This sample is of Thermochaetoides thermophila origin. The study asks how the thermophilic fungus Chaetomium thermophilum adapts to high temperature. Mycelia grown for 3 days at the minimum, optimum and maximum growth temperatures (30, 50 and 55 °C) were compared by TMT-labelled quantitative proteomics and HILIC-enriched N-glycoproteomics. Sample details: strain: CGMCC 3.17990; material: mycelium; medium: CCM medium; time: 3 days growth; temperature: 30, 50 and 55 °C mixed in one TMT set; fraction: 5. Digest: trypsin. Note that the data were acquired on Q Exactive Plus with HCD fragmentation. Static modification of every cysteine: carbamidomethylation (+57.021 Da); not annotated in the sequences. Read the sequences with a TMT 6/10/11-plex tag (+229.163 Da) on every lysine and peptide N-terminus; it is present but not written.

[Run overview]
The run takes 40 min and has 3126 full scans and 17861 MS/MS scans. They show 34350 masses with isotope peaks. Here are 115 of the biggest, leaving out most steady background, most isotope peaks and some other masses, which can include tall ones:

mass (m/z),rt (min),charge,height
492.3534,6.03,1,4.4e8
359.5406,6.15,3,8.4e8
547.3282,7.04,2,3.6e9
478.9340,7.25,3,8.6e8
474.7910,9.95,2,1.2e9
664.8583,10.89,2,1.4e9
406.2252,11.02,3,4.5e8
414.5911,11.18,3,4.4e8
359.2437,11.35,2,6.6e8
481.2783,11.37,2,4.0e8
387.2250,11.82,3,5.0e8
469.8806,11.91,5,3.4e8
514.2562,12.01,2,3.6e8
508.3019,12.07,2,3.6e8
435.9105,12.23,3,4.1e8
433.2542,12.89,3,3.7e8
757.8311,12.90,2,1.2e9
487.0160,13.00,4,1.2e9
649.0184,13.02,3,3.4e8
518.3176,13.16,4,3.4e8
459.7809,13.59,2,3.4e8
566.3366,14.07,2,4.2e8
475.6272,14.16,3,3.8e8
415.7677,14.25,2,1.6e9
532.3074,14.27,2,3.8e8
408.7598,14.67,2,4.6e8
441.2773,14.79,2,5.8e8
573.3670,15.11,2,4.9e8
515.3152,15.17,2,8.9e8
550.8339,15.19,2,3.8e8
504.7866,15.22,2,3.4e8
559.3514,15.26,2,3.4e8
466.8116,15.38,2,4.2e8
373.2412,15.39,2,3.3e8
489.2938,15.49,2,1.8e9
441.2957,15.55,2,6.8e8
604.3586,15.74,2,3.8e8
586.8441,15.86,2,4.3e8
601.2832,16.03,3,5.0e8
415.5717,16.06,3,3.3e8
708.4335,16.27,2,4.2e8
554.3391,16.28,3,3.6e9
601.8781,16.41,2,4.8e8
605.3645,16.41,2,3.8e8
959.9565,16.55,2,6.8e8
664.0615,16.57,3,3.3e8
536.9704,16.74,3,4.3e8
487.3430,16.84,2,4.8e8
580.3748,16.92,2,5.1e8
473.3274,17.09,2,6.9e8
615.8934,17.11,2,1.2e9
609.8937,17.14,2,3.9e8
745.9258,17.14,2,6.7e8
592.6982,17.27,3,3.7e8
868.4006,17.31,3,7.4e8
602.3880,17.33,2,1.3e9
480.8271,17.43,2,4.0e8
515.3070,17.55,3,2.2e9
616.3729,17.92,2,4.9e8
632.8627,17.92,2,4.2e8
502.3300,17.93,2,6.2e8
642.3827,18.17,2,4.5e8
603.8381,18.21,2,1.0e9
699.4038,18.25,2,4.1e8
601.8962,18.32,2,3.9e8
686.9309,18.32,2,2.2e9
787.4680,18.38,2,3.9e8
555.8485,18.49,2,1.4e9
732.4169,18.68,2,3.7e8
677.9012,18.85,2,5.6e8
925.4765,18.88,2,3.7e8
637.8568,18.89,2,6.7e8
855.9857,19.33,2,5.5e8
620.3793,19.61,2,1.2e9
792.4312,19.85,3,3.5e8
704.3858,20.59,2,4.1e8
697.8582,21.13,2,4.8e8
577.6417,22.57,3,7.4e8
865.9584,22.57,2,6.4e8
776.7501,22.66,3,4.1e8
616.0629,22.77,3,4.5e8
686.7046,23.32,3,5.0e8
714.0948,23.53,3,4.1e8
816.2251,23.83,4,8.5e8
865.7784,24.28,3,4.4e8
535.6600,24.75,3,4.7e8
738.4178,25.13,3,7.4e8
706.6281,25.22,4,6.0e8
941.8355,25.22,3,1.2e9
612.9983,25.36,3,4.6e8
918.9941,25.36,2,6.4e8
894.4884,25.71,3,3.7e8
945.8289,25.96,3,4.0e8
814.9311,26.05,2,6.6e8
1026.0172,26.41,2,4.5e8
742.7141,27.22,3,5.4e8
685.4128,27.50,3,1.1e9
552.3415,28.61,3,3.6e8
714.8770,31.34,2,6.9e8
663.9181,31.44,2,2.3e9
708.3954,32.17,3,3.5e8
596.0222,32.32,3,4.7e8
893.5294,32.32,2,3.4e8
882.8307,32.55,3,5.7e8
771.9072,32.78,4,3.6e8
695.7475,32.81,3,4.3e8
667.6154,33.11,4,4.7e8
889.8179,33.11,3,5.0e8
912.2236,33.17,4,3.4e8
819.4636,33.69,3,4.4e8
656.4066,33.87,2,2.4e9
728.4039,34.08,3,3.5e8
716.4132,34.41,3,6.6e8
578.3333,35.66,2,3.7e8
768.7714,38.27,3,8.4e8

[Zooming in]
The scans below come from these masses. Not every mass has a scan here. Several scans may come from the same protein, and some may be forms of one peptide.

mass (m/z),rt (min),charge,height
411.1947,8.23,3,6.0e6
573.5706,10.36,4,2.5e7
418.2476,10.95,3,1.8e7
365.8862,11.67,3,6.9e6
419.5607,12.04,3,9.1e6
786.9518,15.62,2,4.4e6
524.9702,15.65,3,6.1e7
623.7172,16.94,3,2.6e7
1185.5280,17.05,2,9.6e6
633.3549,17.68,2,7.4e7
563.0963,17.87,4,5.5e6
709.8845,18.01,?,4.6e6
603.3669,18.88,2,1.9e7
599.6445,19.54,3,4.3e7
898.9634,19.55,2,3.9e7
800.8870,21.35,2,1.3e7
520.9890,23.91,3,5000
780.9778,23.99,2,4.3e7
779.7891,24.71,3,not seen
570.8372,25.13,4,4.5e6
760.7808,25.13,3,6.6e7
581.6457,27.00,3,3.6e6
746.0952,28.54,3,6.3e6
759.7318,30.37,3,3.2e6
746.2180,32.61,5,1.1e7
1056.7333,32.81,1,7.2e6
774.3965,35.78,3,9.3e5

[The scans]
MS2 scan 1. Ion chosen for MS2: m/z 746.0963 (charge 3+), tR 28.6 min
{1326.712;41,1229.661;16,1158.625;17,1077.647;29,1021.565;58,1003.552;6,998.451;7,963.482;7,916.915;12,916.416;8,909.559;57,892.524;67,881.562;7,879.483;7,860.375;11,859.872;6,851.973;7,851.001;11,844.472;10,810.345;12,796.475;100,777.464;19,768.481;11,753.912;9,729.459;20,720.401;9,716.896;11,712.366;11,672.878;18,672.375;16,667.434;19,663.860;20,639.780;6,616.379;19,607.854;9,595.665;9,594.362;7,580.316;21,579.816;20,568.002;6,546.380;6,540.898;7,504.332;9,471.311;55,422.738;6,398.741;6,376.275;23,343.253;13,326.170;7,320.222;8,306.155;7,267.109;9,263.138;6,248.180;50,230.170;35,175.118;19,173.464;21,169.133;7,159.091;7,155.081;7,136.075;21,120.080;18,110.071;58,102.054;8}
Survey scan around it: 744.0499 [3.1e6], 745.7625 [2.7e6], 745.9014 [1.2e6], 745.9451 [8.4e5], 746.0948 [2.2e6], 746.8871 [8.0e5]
Peptide: LQPVEIPAHEYLTLVQR with an M+1 precursor (99%)
Peak identities: 796.475 (b5), 892.524 (y7), 1021.565 (y8), 110.071 (imm(H)), 909.559 (b6), 471.311 (b2), 1326.712 (y11), 230.170 (intact tag), 1077.647 (b8), 580.316 (y9++ isotope), 136.075 (imm(Y)), 579.816 (y9++), 729.459 (y6), 663.860 (y11++), 616.379 (y5), 175.118 (y1), 667.434 (b4), 672.878 (b10++ isotope), 1158.625 (y9), 672.375 (b10++), 1229.661 (y10), 343.253 (b1), 768.481 (a5), 267.109 (internal HE), 607.854 (b9++), 753.912 (b11++), 720.401 (y12++), 102.054 (imm(E)), 326.170 (internal PVE), 851.973 (b13-H2O++), 881.562 (a6), 306.155 (internal PAH), 1003.552 (y8-H2O)

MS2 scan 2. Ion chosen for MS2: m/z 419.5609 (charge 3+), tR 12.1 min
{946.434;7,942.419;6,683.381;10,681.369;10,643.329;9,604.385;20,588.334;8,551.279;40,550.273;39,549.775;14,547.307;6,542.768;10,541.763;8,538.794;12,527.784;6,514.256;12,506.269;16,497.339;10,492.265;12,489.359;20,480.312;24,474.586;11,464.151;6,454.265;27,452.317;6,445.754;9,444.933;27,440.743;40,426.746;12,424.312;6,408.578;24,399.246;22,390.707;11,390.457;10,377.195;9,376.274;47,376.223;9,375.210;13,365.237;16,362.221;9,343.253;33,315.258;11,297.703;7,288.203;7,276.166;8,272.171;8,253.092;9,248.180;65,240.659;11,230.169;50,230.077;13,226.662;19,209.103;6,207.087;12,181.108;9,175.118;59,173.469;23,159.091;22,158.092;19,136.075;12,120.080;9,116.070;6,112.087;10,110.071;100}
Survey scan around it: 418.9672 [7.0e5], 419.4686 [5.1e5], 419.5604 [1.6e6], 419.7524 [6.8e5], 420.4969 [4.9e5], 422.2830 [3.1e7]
Peptide: no peptide assigned

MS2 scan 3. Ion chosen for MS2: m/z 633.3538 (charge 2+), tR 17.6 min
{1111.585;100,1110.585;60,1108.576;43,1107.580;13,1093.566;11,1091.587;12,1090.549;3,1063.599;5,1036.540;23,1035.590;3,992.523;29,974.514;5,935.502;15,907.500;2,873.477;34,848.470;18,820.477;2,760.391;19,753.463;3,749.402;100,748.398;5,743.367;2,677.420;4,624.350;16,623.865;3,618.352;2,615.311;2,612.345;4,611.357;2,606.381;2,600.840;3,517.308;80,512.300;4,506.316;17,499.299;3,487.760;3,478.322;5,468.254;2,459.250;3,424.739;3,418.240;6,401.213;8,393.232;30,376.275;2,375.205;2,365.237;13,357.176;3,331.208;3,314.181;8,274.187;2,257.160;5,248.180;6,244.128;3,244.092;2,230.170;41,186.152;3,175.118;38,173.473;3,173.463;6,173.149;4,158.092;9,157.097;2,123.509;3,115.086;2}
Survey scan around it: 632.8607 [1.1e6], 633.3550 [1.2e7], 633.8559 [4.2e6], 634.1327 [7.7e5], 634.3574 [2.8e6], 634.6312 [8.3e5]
Peptide: YIQDVSGVR (99%)
Peak identities: 749.402 (b4), 517.308 (y5), 230.170 (intact tag), 175.118 (y1), 873.477 (y8), 393.232 (b1), 992.523 (b7), 760.391 (y7), 848.470 (b5), 506.316 (b2), 624.350 (parent-H2O++), 935.502 (b6), 365.237 (a1), 1091.587 (b8), 158.092 (y1-NH3), 401.213 (y4-NH3), 314.181 (y3-NH3), 418.240 (y4), 1063.599 (a8), 974.514 (b7-H2O), 478.322 (a2), 257.160 (y2-NH3), 499.299 (y5-H2O), 331.208 (y3), 244.128 (internal VSG), 357.176 (internal IQD), 820.477 (a5), 274.187 (y2), 743.367 (y7-NH3), 157.097 (internal GV), 907.500 (a6), 244.092 (internal QD), 606.381 (a3), 615.311 (y6-NH3)

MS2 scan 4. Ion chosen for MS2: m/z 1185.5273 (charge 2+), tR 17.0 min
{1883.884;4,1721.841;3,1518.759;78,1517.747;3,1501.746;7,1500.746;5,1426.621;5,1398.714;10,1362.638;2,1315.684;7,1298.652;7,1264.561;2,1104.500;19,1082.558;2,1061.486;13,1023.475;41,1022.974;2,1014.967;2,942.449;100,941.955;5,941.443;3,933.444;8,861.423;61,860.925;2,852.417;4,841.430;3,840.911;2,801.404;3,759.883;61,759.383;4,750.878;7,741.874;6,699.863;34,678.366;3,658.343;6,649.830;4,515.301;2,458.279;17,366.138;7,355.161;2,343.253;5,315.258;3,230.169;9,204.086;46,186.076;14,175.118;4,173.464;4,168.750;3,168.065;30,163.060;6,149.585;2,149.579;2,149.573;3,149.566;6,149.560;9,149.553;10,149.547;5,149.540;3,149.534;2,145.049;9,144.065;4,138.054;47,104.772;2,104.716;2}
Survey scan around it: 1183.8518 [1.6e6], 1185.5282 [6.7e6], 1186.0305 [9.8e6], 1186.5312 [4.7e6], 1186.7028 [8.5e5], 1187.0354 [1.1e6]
Peptide: LDGYYN(HexNAc2Hex4)VSR (90%)
Peak identities: 942.449 (Y3++), 1518.759 (Y1), 759.883 (Y1++), 861.423 (Y2++), 138.054 (HexNAc fragment), 204.086 (HexNAc), 1023.475 (Y4++), 168.065 (HexNAc-2H2O), 1104.500 (Y5++), 458.279 (b2), 186.076 (HexNAc-H2O), 230.169 (intact tag), 1315.684 (Y0), 366.138 (HexHexNAc), 658.343 (Y0++), 343.253 (b1), 1883.884 (Y3), 144.065 (HexNAc fragment), 175.118 (y1), 678.366 (b4), 1721.841 (Y2), 841.430 (b5), 315.258 (a1), 515.301 (b3)

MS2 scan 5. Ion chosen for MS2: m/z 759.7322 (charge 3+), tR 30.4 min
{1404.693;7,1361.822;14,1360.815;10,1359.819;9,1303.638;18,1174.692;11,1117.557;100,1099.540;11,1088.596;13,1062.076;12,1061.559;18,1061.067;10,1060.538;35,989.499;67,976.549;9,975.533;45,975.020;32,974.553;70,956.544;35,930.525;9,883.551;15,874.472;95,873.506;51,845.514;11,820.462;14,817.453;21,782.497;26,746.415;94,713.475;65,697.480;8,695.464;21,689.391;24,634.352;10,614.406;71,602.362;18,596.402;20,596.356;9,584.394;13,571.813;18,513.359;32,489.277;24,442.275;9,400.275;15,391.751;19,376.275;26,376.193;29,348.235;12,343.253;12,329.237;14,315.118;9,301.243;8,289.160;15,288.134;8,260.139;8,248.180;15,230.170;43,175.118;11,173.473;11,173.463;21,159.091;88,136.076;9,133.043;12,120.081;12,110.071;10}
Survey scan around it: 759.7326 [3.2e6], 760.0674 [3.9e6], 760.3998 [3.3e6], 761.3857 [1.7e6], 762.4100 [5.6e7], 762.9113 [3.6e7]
Peptide: AVLTVCTWGADGAGSLISGGR (98%)
Peak identities: 1117.557 (y13), 874.472 (y10), 746.415 (y8), 159.091 (imm(W)), 614.406 (b4), 974.553 (b7), 989.499 (y11), 713.475 (b5), 873.506 (b6), 230.170 (intact tag), 956.544 (b7-H2O), 1060.538 (y12), 513.359 (b3), 376.193 (y4), 689.391 (y7), 489.277 (y5), 817.453 (y9), 695.464 (b5-H2O), 1303.638 (y14), 602.362 (y6), 400.275 (b2), 289.160 (y3), 133.043 (imm(C(cam))), 845.514 (a6), 1099.540 (y13-H2O), 175.118 (y1), 288.134 (internal TW), 260.139 (internal TW-CO), 1404.693 (y15)

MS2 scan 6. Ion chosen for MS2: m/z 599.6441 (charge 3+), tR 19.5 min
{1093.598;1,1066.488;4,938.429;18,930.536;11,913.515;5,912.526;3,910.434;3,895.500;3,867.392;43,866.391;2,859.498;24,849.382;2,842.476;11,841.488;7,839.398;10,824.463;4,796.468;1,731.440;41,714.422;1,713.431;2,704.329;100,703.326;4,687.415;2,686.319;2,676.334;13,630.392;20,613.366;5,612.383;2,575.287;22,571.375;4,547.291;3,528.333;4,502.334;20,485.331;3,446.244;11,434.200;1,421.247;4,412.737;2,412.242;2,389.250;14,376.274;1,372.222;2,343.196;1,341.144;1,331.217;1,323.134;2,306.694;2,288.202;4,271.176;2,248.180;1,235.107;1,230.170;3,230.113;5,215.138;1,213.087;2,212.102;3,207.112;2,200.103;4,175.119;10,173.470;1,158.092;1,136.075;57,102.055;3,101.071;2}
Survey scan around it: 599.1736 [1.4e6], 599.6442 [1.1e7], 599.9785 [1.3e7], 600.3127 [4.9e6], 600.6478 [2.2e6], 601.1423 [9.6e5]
Peptide: TDEEYAQTQLTLR (99%)
Peak identities: 704.329 (b4), 136.075 (imm(Y)), 867.392 (b5), 731.440 (y6), 859.498 (y7), 575.287 (b3), 630.392 (y5), 502.334 (y4), 938.429 (b6), 389.250 (y3), 676.334 (a4), 842.476 (y7-NH3), 446.244 (b2), 930.536 (y8), 839.398 (a5), 175.119 (y1), 841.488 (y7-H2O), 613.366 (y5-NH3), 913.515 (y8-NH3), 230.113 (internal QT), 288.202 (y2), 421.247 (y7-H2O++), 1066.488 (b7), 200.103 (internal AQ), 910.434 (a6), 102.055 (imm(E)), 912.526 (y8-H2O), 547.291 (a3), 230.170 (intact tag), 212.102 (internal QT-H2O), 686.319 (b4-H2O), 207.112 (internal YA-CO), 849.382 (b5-H2O), 271.176 (y2-NH3), 101.071 (imm(Q)), 306.694 (y5-H2O++), 713.431 (y6-H2O), 612.383 (y5-H2O), 372.222 (y3-NH3), 331.217 (b1), 235.107 (internal YA), 215.138 (internal LT), 158.092 (y1-NH3), 343.196 (internal TQL), 1093.598 (y9)

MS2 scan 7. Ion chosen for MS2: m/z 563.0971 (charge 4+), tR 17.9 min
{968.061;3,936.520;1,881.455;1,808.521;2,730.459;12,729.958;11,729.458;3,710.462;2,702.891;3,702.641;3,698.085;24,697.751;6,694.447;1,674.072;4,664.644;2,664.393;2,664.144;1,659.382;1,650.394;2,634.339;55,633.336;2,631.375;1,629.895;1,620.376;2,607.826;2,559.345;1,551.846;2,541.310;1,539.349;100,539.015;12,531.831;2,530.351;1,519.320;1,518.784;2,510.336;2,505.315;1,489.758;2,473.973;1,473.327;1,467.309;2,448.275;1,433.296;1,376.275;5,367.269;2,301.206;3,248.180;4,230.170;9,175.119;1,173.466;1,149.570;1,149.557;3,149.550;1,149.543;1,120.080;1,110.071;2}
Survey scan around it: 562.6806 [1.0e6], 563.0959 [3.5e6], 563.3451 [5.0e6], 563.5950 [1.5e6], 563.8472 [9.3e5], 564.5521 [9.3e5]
Peptide: AFADPVKEAEKK (99%)
Peak identities: 539.349 (y8+++), 634.339 (b4), 230.170 (intact tag), 376.275 (y1), 301.206 (b1), 710.462 (y6++), 650.394 (y11+++), 467.309 (y4++), 531.831 (y5++), 367.269 (y2++), 808.521 (y8++), 448.275 (b2), 120.080 (imm(F)), 473.973 (y6+++)

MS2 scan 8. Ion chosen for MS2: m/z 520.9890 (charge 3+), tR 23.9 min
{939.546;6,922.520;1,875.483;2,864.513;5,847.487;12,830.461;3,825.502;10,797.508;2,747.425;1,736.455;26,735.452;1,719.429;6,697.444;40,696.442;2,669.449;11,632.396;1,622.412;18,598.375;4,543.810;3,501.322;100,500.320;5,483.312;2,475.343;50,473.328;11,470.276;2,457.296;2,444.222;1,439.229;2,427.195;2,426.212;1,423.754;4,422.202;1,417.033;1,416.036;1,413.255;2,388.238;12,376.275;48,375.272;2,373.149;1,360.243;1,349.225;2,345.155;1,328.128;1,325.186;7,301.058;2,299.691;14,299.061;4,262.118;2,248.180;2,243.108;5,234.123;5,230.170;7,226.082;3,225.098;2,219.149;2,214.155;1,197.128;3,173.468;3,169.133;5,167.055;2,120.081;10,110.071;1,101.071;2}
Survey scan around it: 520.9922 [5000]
Peptide: GTIPVQNFVK (99%)
Peak identities: 501.322 (b3), 475.343 (y2), 376.275 (y1), 697.444 (b5), 736.455 (y4), 622.412 (y3), 388.238 (b2), 847.487 (y5-NH3), 669.449 (a5), 473.328 (a3), 120.081 (imm(F)), 825.502 (b6), 325.186 (internal PVQ), 230.170 (intact tag), 939.546 (b7), 719.429 (y4-NH3), 243.108 (internal QN), 864.513 (y5), 169.133 (internal PV-CO), 234.123 (internal NF-CO), 598.375 (b4), 197.128 (internal PV), 439.229 (internal PVQN), 101.071 (imm(Q)), 483.312 (b3-H2O), 262.118 (internal NF), 797.508 (a6), 360.243 (a2), 922.520 (b7-NH3)

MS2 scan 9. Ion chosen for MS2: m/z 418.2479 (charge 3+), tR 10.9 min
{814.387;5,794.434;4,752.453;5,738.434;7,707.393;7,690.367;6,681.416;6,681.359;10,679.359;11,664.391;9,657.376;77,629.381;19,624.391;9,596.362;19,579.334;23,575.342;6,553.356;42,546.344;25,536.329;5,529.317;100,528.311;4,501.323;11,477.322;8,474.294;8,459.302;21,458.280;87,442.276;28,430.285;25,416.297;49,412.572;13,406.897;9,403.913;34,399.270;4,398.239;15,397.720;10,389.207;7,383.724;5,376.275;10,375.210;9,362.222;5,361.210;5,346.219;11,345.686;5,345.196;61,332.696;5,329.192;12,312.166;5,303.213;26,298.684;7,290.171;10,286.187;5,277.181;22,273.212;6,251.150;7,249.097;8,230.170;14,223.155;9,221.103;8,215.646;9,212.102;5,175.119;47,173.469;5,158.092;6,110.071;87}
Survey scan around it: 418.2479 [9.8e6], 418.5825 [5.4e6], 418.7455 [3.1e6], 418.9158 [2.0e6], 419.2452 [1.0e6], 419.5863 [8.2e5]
Peptide: no reliable match

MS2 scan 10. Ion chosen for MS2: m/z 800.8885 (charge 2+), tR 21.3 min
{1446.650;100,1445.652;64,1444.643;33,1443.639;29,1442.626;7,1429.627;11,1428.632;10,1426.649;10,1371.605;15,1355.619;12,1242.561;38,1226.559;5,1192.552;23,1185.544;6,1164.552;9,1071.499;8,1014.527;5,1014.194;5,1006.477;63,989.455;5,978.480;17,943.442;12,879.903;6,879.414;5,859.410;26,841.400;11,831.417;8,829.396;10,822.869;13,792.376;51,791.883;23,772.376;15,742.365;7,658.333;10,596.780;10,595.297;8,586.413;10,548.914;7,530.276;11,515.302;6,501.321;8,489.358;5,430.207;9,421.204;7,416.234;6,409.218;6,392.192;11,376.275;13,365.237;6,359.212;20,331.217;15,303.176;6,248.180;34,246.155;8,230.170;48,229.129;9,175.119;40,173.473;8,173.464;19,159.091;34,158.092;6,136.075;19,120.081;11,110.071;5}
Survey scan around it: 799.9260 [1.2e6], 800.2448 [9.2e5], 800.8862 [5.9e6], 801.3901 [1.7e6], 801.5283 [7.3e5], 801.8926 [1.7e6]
Peptide: EGNQNSFWYAR (99%)
Peak identities: 1006.477 (b7), 792.376 (parent-NH3++), 230.170 (intact tag), 175.119 (y1), 1242.561 (y10), 159.091 (imm(W)), 859.410 (b6), 1192.552 (b8), 791.883 (parent-H2O++), 359.212 (b1), 136.075 (imm(Y)), 978.480 (a7), 331.217 (a1), 772.376 (b5), 1355.619 (b9), 943.442 (y7), 841.400 (b6-H2O), 120.081 (imm(F)), 530.276 (b3), 392.192 (y3-NH3), 1426.649 (b10), 658.333 (b4), 829.396 (y6), 229.129 (y2-NH3), 1071.499 (y8), 246.155 (y2), 831.417 (a6), 595.297 (y4), 742.365 (y5), 416.234 (b2), 158.092 (y1-NH3), 409.218 (y3), 1185.544 (y9), 989.455 (b7-NH3)

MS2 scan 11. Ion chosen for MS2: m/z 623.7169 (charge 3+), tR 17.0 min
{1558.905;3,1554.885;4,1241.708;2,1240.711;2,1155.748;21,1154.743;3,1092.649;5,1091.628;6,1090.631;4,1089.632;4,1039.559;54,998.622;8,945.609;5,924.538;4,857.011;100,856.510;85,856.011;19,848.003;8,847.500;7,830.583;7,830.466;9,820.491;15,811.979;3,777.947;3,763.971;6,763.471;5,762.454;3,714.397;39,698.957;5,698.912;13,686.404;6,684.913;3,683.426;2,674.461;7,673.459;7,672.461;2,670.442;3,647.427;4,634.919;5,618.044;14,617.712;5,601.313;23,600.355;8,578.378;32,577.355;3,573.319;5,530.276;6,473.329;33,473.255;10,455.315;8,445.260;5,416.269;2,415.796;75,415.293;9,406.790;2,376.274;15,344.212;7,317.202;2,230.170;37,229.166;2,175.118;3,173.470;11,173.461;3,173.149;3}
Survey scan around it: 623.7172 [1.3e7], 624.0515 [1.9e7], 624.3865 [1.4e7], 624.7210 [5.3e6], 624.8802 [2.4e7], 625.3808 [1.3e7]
Peptide: NEGALPLDKPK (99%)
Peak identities: 415.796 (y3++), 1039.559 (b8), 714.397 (b5), 230.170 (intact tag), 473.329 (y2), 578.378 (y6++), 601.313 (b4), 1155.748 (y6), 376.274 (y1), 618.044 (parent-NH3+++), 698.912 (b9++), 473.255 (b2), 455.315 (y2-H2O), 344.212 (b1), 830.583 (y3), 530.276 (b3), 686.404 (a5), 763.971 (y10++ isotope), 945.609 (y4), 445.260 (a2), 617.712 (parent-H2O+++), 763.471 (y10++), 573.319 (a4), 634.919 (y7++), 924.538 (b7), 670.442 (y8++), 683.426 (internal PLDK)

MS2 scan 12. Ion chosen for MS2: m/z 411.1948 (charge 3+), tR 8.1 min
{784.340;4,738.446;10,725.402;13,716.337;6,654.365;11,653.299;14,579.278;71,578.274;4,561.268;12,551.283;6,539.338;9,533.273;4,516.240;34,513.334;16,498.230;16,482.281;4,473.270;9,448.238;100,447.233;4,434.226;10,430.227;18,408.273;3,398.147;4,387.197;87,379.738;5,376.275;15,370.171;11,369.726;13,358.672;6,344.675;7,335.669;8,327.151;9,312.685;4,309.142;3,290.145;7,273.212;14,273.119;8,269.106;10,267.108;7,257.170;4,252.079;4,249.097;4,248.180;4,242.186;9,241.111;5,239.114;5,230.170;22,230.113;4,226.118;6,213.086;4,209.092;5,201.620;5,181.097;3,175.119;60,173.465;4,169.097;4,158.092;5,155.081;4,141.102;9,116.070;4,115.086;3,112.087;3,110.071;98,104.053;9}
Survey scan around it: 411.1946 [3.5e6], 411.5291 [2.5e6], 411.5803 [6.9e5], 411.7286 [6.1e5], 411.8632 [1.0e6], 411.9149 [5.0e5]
Peptide: W(diox)MHEPDR (90%)
Peak identities: 448.238 (b1), 110.071 (imm(H)), 387.197 (y3), 579.278 (b2), 175.119 (y1), 516.240 (y4), 230.170 (intact tag), 498.230 (y4-H2O), 653.299 (y5), 561.268 (b2-H2O), 370.171 (y3-NH3), 269.106 (internal MH), 104.053 (imm(M)), 327.151 (y5++), 273.119 (y2-NH3), 267.108 (internal HE), 290.145 (y2), 551.283 (a2), 358.672 (b3++), 716.337 (b3), 239.114 (internal HE-CO), 241.111 (internal MH-CO), 158.092 (y1-NH3), 213.086 (internal PD), 784.340 (y6), 398.147 (internal MHE), 249.097 (internal HE-H2O), 112.087 (imm(R-NH3))

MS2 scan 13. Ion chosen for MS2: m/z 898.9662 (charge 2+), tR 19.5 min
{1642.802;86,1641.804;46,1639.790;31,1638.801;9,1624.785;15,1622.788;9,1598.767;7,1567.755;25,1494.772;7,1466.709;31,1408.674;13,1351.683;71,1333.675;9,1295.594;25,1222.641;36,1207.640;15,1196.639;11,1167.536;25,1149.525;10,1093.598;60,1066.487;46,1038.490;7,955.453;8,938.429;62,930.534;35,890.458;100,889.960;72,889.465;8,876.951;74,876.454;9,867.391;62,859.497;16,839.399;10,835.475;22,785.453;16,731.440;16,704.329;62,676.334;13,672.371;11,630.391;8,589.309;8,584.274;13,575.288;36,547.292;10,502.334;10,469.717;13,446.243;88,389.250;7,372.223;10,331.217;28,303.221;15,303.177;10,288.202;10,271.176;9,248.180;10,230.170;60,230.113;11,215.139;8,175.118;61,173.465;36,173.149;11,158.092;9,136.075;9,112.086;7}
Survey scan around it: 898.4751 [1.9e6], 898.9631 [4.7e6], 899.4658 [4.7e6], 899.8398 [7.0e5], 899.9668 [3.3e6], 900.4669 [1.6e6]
The same neutral mass as scan 6, at another charge and at about the same time. Recurring here: scan 6's y2, y3, y4, y5, y6, y7, y8 and y9.
Peptide: TDEEYAQTQLTLR (99%)
Peak identities: 890.458 (parent-NH3++), 446.243 (b2), 889.960 (parent-H2O++), 1351.683 (y11), 867.391 (b5), 938.429 (b6), 704.329 (b4), 175.118 (y1), 230.170 (intact tag), 1093.598 (y9), 1066.487 (b7), 1222.641 (y10), 575.288 (b3), 930.534 (y8), 1466.709 (y12), 331.217 (b1), 1167.536 (b8), 1295.594 (b9), 731.440 (y6), 859.497 (y7), 303.221 (a1), 676.334 (a4), 1408.674 (b10), 230.113 (internal QT), 372.223 (y3-NH3), 547.292 (a3), 839.399 (a5), 288.202 (y2), 502.334 (y4), 1149.525 (b8-H2O), 271.176 (y2-NH3), 136.075 (imm(Y)), 158.092 (y1-NH3), 1333.675 (y11-H2O), 630.391 (y5), 215.139 (internal LT), 389.250 (y3), 112.086 (imm(R-NH3)), 1038.490 (a7)

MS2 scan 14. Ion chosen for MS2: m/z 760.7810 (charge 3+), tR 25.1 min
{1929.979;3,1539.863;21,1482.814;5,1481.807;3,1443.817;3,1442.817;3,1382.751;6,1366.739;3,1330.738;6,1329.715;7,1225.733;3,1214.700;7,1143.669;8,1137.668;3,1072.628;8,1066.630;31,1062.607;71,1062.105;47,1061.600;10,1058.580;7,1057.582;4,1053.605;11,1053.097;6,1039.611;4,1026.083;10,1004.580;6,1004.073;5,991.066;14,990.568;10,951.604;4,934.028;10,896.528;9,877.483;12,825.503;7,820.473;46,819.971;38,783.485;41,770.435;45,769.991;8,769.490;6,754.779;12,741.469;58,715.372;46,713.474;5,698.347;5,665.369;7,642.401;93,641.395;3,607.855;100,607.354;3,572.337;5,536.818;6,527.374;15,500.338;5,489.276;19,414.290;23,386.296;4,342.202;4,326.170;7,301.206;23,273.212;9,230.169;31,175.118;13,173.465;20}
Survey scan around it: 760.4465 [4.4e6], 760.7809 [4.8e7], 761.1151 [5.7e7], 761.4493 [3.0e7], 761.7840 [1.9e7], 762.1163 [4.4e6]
Peptide: ALIDVPLDAAKPETGGVR (99%)
Peak identities: 607.855 (y10++), 642.401 (b4), 741.469 (b5), 820.473 (y14++ isotope), 715.372 (y7), 770.435 (y13++), 783.485 (b11++), 819.971 (y14++), 1066.630 (b8), 230.169 (intact tag), 414.290 (b2), 301.206 (b1), 1539.863 (y13), 489.276 (y5), 527.374 (b3), 991.066 (y17++ isotope), 175.118 (y1), 877.483 (y15++), 754.779 (parent-H2O+++), 1053.605 (b17++), 990.568 (y17++), 934.028 (y16++), 273.212 (a1), 896.528 (b13++), 1072.628 (y8), 1143.669 (y9), 326.170 (internal PLD), 1214.700 (y10), 665.369 (y11++), 825.503 (internal PLDAAK), 1004.580 (b16++ isotope), 536.818 (y8++), 572.337 (y9++), 500.338 (internal AAK), 713.474 (a5), 1004.073 (b16++), 698.347 (y7-NH3), 342.202 (internal LID), 951.604 (b7), 386.296 (a2), 1137.668 (b9), 1443.817 (y12 isotope), 1442.817 (y12)

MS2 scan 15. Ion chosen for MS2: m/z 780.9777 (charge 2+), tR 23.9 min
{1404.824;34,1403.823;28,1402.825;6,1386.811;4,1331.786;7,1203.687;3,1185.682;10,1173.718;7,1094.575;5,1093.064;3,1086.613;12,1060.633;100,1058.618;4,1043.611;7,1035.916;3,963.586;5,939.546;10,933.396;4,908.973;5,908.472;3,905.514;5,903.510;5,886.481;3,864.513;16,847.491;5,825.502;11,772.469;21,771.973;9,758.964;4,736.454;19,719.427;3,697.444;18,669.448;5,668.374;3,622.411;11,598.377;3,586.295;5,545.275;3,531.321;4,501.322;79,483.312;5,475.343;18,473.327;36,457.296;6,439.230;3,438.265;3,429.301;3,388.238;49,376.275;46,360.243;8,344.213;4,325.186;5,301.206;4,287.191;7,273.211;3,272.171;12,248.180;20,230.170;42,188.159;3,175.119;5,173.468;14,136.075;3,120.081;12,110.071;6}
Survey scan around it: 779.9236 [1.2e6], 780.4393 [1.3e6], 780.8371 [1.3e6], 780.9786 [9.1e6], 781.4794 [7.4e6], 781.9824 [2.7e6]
The same neutral mass as scan 8, in a different charge state and at about the same time. The peaks in common include scan 8's b5, b6, b7, y1, y2, y3, y4 and y5.
Peptide: GTIPVQNFVK (99%)
Peak identities: 1060.633 (y7), 501.322 (b3), 388.238 (b2), 376.275 (y1), 230.170 (intact tag), 473.327 (a3), 772.469 (parent-NH3++), 736.454 (y4), 475.343 (y2), 697.444 (b5), 864.513 (y5), 120.081 (imm(F)), 1086.613 (b8), 622.411 (y3), 825.502 (b6), 939.546 (b7), 1185.682 (b9), 771.973 (parent-H2O++), 360.243 (a2), 287.191 (b1), 1043.611 (y7-NH3), 1173.718 (y8), 483.312 (b3-H2O), 669.448 (a5), 963.586 (y6), 847.491 (y5-NH3), 586.295 (internal PVQNF), 325.186 (internal PVQ), 1058.618 (a8), 439.230 (internal PVQN), 719.427 (y4-NH3), 598.377 (b4)

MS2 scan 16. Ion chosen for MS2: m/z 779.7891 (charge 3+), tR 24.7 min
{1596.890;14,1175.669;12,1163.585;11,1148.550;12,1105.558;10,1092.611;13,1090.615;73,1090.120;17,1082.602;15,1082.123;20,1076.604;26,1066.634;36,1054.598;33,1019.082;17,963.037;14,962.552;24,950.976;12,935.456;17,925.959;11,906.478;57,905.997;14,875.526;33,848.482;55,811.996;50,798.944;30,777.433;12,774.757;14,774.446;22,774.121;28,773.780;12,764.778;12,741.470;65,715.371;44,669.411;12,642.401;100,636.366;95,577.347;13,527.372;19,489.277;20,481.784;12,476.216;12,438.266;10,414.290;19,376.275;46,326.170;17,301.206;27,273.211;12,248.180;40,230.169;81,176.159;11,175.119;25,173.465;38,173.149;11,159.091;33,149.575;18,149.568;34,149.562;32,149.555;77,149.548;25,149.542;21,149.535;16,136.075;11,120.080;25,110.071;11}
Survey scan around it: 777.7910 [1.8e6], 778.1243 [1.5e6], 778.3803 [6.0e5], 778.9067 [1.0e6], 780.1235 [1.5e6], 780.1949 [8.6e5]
Peptide: unknown

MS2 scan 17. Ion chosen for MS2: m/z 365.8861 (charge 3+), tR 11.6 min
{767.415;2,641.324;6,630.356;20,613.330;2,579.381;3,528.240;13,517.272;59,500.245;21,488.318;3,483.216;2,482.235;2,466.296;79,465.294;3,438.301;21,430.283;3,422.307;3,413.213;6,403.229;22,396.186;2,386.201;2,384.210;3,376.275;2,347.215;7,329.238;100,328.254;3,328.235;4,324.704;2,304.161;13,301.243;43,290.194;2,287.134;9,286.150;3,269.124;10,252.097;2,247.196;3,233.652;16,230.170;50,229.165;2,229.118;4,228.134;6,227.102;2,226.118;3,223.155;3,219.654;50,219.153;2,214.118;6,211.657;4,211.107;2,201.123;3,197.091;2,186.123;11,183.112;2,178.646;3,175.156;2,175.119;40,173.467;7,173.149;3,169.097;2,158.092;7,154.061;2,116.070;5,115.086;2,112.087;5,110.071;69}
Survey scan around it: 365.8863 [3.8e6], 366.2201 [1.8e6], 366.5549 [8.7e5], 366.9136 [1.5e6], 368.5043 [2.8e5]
Peptide: VHLNVER (99%)
Peak identities: 329.238 (b1), 466.296 (b2), 110.071 (imm(H)), 517.272 (y4), 230.170 (intact tag), 301.243 (a1), 175.119 (y1), 403.229 (y3), 500.245 (y4-NH3), 438.301 (a2), 630.356 (y5), 233.652 (b2++), 304.161 (y2), 186.123 (internal NV-CO), 287.134 (y2-NH3), 158.092 (y1-NH3), 347.215 (b4++), 228.134 (internal LN), 214.118 (internal NV), 112.087 (imm(R-NH3)), 229.118 (internal VE), 384.210 (y6++), 201.123 (internal VE-CO), 286.150 (y2-H2O), 579.381 (b3), 613.330 (y5-NH3), 386.201 (y3-NH3), 290.194 (b3++), 767.415 (y6), 211.107 (internal VE-H2O)

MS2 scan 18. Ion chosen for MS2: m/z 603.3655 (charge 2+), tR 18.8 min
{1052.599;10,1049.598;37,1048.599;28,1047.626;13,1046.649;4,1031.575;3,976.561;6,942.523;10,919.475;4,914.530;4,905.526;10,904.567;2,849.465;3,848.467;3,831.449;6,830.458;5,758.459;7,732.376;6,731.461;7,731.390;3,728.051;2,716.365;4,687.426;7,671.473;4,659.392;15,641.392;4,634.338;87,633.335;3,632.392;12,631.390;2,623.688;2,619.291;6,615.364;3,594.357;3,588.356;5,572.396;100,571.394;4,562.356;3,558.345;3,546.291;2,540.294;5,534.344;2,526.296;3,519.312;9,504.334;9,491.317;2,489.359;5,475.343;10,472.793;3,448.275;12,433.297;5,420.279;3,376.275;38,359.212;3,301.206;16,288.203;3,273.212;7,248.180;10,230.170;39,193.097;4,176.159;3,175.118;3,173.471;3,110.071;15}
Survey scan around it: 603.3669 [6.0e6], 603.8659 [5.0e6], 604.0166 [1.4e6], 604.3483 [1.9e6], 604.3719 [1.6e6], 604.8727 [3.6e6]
Relative to scan 7, the neutral mass is about 1043.64 Da lighter. Recurring here: scan 7's b1, b2, b4 and y1.
Peptide: AFADPVK (99%)
Peak identities: 572.396 (y3), 634.338 (b4), 230.170 (intact tag), 376.275 (y1), 301.206 (b1), 448.275 (b2), 475.343 (y2), 905.526 (y6), 519.312 (b3), 687.426 (y4), 758.459 (y5), 273.212 (a1), 830.458 (b6), 420.279 (a2), 594.357 (parent-H2O++), 731.390 (b5), 491.317 (a3)

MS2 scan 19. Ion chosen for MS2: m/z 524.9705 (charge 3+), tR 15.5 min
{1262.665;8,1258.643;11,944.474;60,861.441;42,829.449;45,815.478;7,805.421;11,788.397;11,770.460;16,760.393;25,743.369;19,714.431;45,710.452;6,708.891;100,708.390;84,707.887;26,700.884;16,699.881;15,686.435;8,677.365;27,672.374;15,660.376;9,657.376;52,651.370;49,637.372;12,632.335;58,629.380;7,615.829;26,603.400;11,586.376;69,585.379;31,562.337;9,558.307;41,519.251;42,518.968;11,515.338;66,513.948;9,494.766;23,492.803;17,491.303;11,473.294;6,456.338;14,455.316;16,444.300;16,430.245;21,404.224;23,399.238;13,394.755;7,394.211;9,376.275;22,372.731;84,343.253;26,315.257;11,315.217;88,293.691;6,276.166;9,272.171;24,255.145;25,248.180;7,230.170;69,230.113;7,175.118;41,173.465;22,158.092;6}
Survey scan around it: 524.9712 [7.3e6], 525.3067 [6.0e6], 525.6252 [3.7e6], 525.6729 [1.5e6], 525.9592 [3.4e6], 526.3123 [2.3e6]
Peptide: LLEEDDKPR (99%)
Peak identities: 315.217 (y3++), 372.731 (y4++), 230.170 (intact tag), 944.474 (b6), 651.370 (b7++), 829.449 (b5), 175.118 (y1), 585.379 (b3), 343.253 (b1), 615.829 (y8++), 255.145 (y2-NH3), 272.171 (y2), 494.766 (y6++), 430.245 (y5++), 456.338 (b2), 518.968 (parent-H2O+++), 315.257 (a1), 158.092 (y1-NH3)

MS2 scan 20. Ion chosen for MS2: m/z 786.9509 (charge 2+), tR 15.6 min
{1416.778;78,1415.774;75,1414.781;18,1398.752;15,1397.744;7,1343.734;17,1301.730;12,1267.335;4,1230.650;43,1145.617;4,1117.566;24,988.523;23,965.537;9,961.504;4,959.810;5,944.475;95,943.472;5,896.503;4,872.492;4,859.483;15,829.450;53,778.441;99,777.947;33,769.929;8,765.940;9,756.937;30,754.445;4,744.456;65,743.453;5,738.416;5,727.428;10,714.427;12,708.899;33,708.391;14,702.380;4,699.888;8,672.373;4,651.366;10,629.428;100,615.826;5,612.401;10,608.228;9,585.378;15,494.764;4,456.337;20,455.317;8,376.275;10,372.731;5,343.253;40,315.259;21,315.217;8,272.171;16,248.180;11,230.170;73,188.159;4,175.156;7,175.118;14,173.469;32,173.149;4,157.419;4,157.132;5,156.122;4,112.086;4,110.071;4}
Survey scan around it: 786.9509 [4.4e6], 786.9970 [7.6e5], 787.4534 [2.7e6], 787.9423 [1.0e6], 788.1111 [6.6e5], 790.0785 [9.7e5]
Same neutral mass as scan 19, at another charge and at about the same time. The peaks in common include scan 19's b5, b6, b7++, y1, y2, y4++, y6++ and y8++.
Peptide: LLEEDDKPR (99%)
Peak identities: 629.428 (y3), 778.441 (parent-NH3++), 944.475 (b6), 230.170 (intact tag), 744.456 (y4), 829.450 (b5), 1230.650 (y8), 343.253 (b1), 777.947 (parent-H2O++), 1117.566 (y7), 988.523 (y6), 315.259 (a1), 456.337 (b2), 272.171 (y2), 859.483 (y5), 585.378 (b3), 175.118 (y1), 714.427 (b4), 1301.730 (b7), 612.401 (y3-NH3), 651.366 (b7++), 727.428 (y4-NH3), 455.317 (internal KP), 372.731 (y4++), 615.826 (y8++), 112.086 (imm(R-NH3)), 494.764 (y6++)

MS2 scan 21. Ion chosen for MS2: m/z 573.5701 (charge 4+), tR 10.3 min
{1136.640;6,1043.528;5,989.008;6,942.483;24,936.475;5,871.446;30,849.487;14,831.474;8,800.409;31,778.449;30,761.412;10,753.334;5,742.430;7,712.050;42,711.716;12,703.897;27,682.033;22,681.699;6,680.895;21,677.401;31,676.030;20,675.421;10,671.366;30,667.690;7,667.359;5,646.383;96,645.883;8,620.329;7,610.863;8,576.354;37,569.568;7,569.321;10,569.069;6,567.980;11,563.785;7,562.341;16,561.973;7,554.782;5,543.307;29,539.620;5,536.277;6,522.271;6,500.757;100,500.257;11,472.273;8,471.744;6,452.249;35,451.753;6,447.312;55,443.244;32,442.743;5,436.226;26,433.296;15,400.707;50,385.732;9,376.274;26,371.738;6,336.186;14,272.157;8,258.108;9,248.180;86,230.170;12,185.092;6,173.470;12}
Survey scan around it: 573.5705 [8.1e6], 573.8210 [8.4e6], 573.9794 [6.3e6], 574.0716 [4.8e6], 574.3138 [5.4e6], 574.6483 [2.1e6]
Peptide: MLPWQDYRVITEGPK (45%)
Peak identities: 646.383 (y9++), 703.897 (y10++), 376.274 (y1), 230.170 (intact tag), 569.321 (parent-NH3++++), 742.430 (y5-H2O), 569.568 (parent-NH3++++ isotope), 569.069 (parent-H2O++++)
Likely co-fragmented peptide: ANGAQEAATTEAK/3 at m/z 573.98, with 447.312 (y2), 472.273 (b3), 543.307 (b4), 576.354 (y3), 671.366 (b5), 677.401 (y4), 778.449 (y5), 800.409 (b6), 849.487 (y6), 871.446 (b7), 942.483 (b8), 1043.528 (b9)

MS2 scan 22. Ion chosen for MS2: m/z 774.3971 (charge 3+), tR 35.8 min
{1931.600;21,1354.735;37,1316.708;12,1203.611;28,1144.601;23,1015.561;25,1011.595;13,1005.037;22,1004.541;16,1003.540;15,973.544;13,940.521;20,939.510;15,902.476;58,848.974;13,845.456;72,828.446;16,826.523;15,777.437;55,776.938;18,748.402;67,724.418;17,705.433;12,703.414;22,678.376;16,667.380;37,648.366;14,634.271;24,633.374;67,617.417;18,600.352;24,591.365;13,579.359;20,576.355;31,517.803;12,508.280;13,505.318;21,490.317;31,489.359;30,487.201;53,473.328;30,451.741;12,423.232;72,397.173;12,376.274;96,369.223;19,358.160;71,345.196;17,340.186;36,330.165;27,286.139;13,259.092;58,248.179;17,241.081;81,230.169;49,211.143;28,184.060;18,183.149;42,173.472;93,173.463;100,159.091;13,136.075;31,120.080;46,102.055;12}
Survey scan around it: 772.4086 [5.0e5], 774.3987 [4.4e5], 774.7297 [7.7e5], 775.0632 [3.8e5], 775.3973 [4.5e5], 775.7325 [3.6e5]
Peptide: no reliable match

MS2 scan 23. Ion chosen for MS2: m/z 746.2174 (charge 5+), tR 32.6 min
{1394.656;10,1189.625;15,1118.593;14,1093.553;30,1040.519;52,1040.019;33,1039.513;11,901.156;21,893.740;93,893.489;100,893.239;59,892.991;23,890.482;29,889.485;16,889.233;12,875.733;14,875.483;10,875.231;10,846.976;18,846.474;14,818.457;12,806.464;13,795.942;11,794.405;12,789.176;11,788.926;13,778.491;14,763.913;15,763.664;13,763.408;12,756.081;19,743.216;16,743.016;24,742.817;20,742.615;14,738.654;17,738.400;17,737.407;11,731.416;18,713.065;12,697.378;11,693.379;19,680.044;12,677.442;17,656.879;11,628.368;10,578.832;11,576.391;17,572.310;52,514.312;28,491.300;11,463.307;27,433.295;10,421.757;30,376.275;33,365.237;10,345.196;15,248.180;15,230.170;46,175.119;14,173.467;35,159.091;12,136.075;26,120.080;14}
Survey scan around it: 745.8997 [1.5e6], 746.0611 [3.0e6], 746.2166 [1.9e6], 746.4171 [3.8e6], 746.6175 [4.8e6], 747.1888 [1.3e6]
Peptide: none found

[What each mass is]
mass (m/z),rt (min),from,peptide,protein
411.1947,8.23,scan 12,W(diox)MHEPDR,Squalene monooxygenase (G0S5A1)
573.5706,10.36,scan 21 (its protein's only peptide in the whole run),MLPWQDYRVITEGPK (only a guess),"DNA repair protein REV1 (G0SDV5), if the peptide is right (rests on one peptide)"
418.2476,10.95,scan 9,unknown,-
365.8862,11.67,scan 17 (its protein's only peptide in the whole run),VHLNVER,Uncharacterized protein (G0S589) (rests on one peptide)
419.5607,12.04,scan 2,unknown,-
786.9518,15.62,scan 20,LLEEDDKPR,FAD-dependent oxidoreductase 2 FAD-binding domain-containing protein (G0S3E1)
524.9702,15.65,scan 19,LLEEDDKPR,FAD-dependent oxidoreductase 2 FAD-binding domain-containing protein (G0S3E1)
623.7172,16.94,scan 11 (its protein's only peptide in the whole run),NEGALPLDKPK,Beta-glucosidase cel3A (G0S404) (rests on one peptide)
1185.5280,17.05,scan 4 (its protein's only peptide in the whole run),LDGYYN(HexNAc2Hex4)VSR,Peptide hydrolase (G0S7N9) (rests on one peptide)
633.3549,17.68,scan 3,YIQDVSGVR,K Homology domain-containing protein (G0S5Z9)
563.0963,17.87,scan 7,AFADPVKEAEKK,FAD-dependent oxidoreductase 2 FAD-binding domain-containing protein (G0S3E1)
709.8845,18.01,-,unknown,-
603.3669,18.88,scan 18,AFADPVK,FAD-dependent oxidoreductase 2 FAD-binding domain-containing protein (G0S3E1)
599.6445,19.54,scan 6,TDEEYAQTQLTLR,K Homology domain-containing protein (G0S5Z9)
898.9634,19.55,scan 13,TDEEYAQTQLTLR,K Homology domain-containing protein (G0S5Z9)
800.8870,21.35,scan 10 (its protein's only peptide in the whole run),EGNQNSFWYAR,"1,4-alpha-glucan-branching enzyme (G0RYC8) (rests on one peptide)"
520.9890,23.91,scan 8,GTIPVQNFVK,FAD-dependent oxidoreductase 2 FAD-binding domain-containing protein (G0S3E1)
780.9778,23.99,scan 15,GTIPVQNFVK,FAD-dependent oxidoreductase 2 FAD-binding domain-containing protein (G0S3E1)
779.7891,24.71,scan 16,unknown,-
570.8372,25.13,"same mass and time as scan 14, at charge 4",ALIDVPLDAAKPETGGVR,Squalene monooxygenase (G0S5A1)
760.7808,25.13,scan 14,ALIDVPLDAAKPETGGVR,Squalene monooxygenase (G0S5A1)
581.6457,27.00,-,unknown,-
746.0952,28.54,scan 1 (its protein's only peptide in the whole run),LQPVEIPAHEYLTLVQR with an M+1 precursor,Uncharacterized protein (G0SCJ9) (rests on one peptide)
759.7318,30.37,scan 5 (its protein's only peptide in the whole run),AVLTVCTWGADGAGSLISGGR,Carbohydrate kinase PfkB domain-containing protein (G0SGB9) (rests on one peptide)
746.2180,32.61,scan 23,unknown,-
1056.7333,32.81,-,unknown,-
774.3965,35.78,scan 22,unknown,-

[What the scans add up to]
- Scans 3, 6 and 13: 2 peptides of K Homology domain-containing protein (CTHT_0025510, G0S5Z9, Chaetomium thermophilum). These scans cover residues 42-54 and 161-169 of its 373 residues.
- Scans 7, 8, 15, 18, 19 and 20: 4 peptides of FAD-dependent oxidoreductase 2 FAD-binding domain-containing protein (CTHT_0020680, G0S3E1, Chaetomium thermophilum). These scans cover residues 158-169, 197-205 and 388-397 of its 570 residues.
- Scans 12 and 14: 2 peptides of Squalene monooxygenase (CTHT_0032780, G0S5A1, Chaetomium thermophilum). These scans cover residues 55-61 and 261-278 of its 499 residues.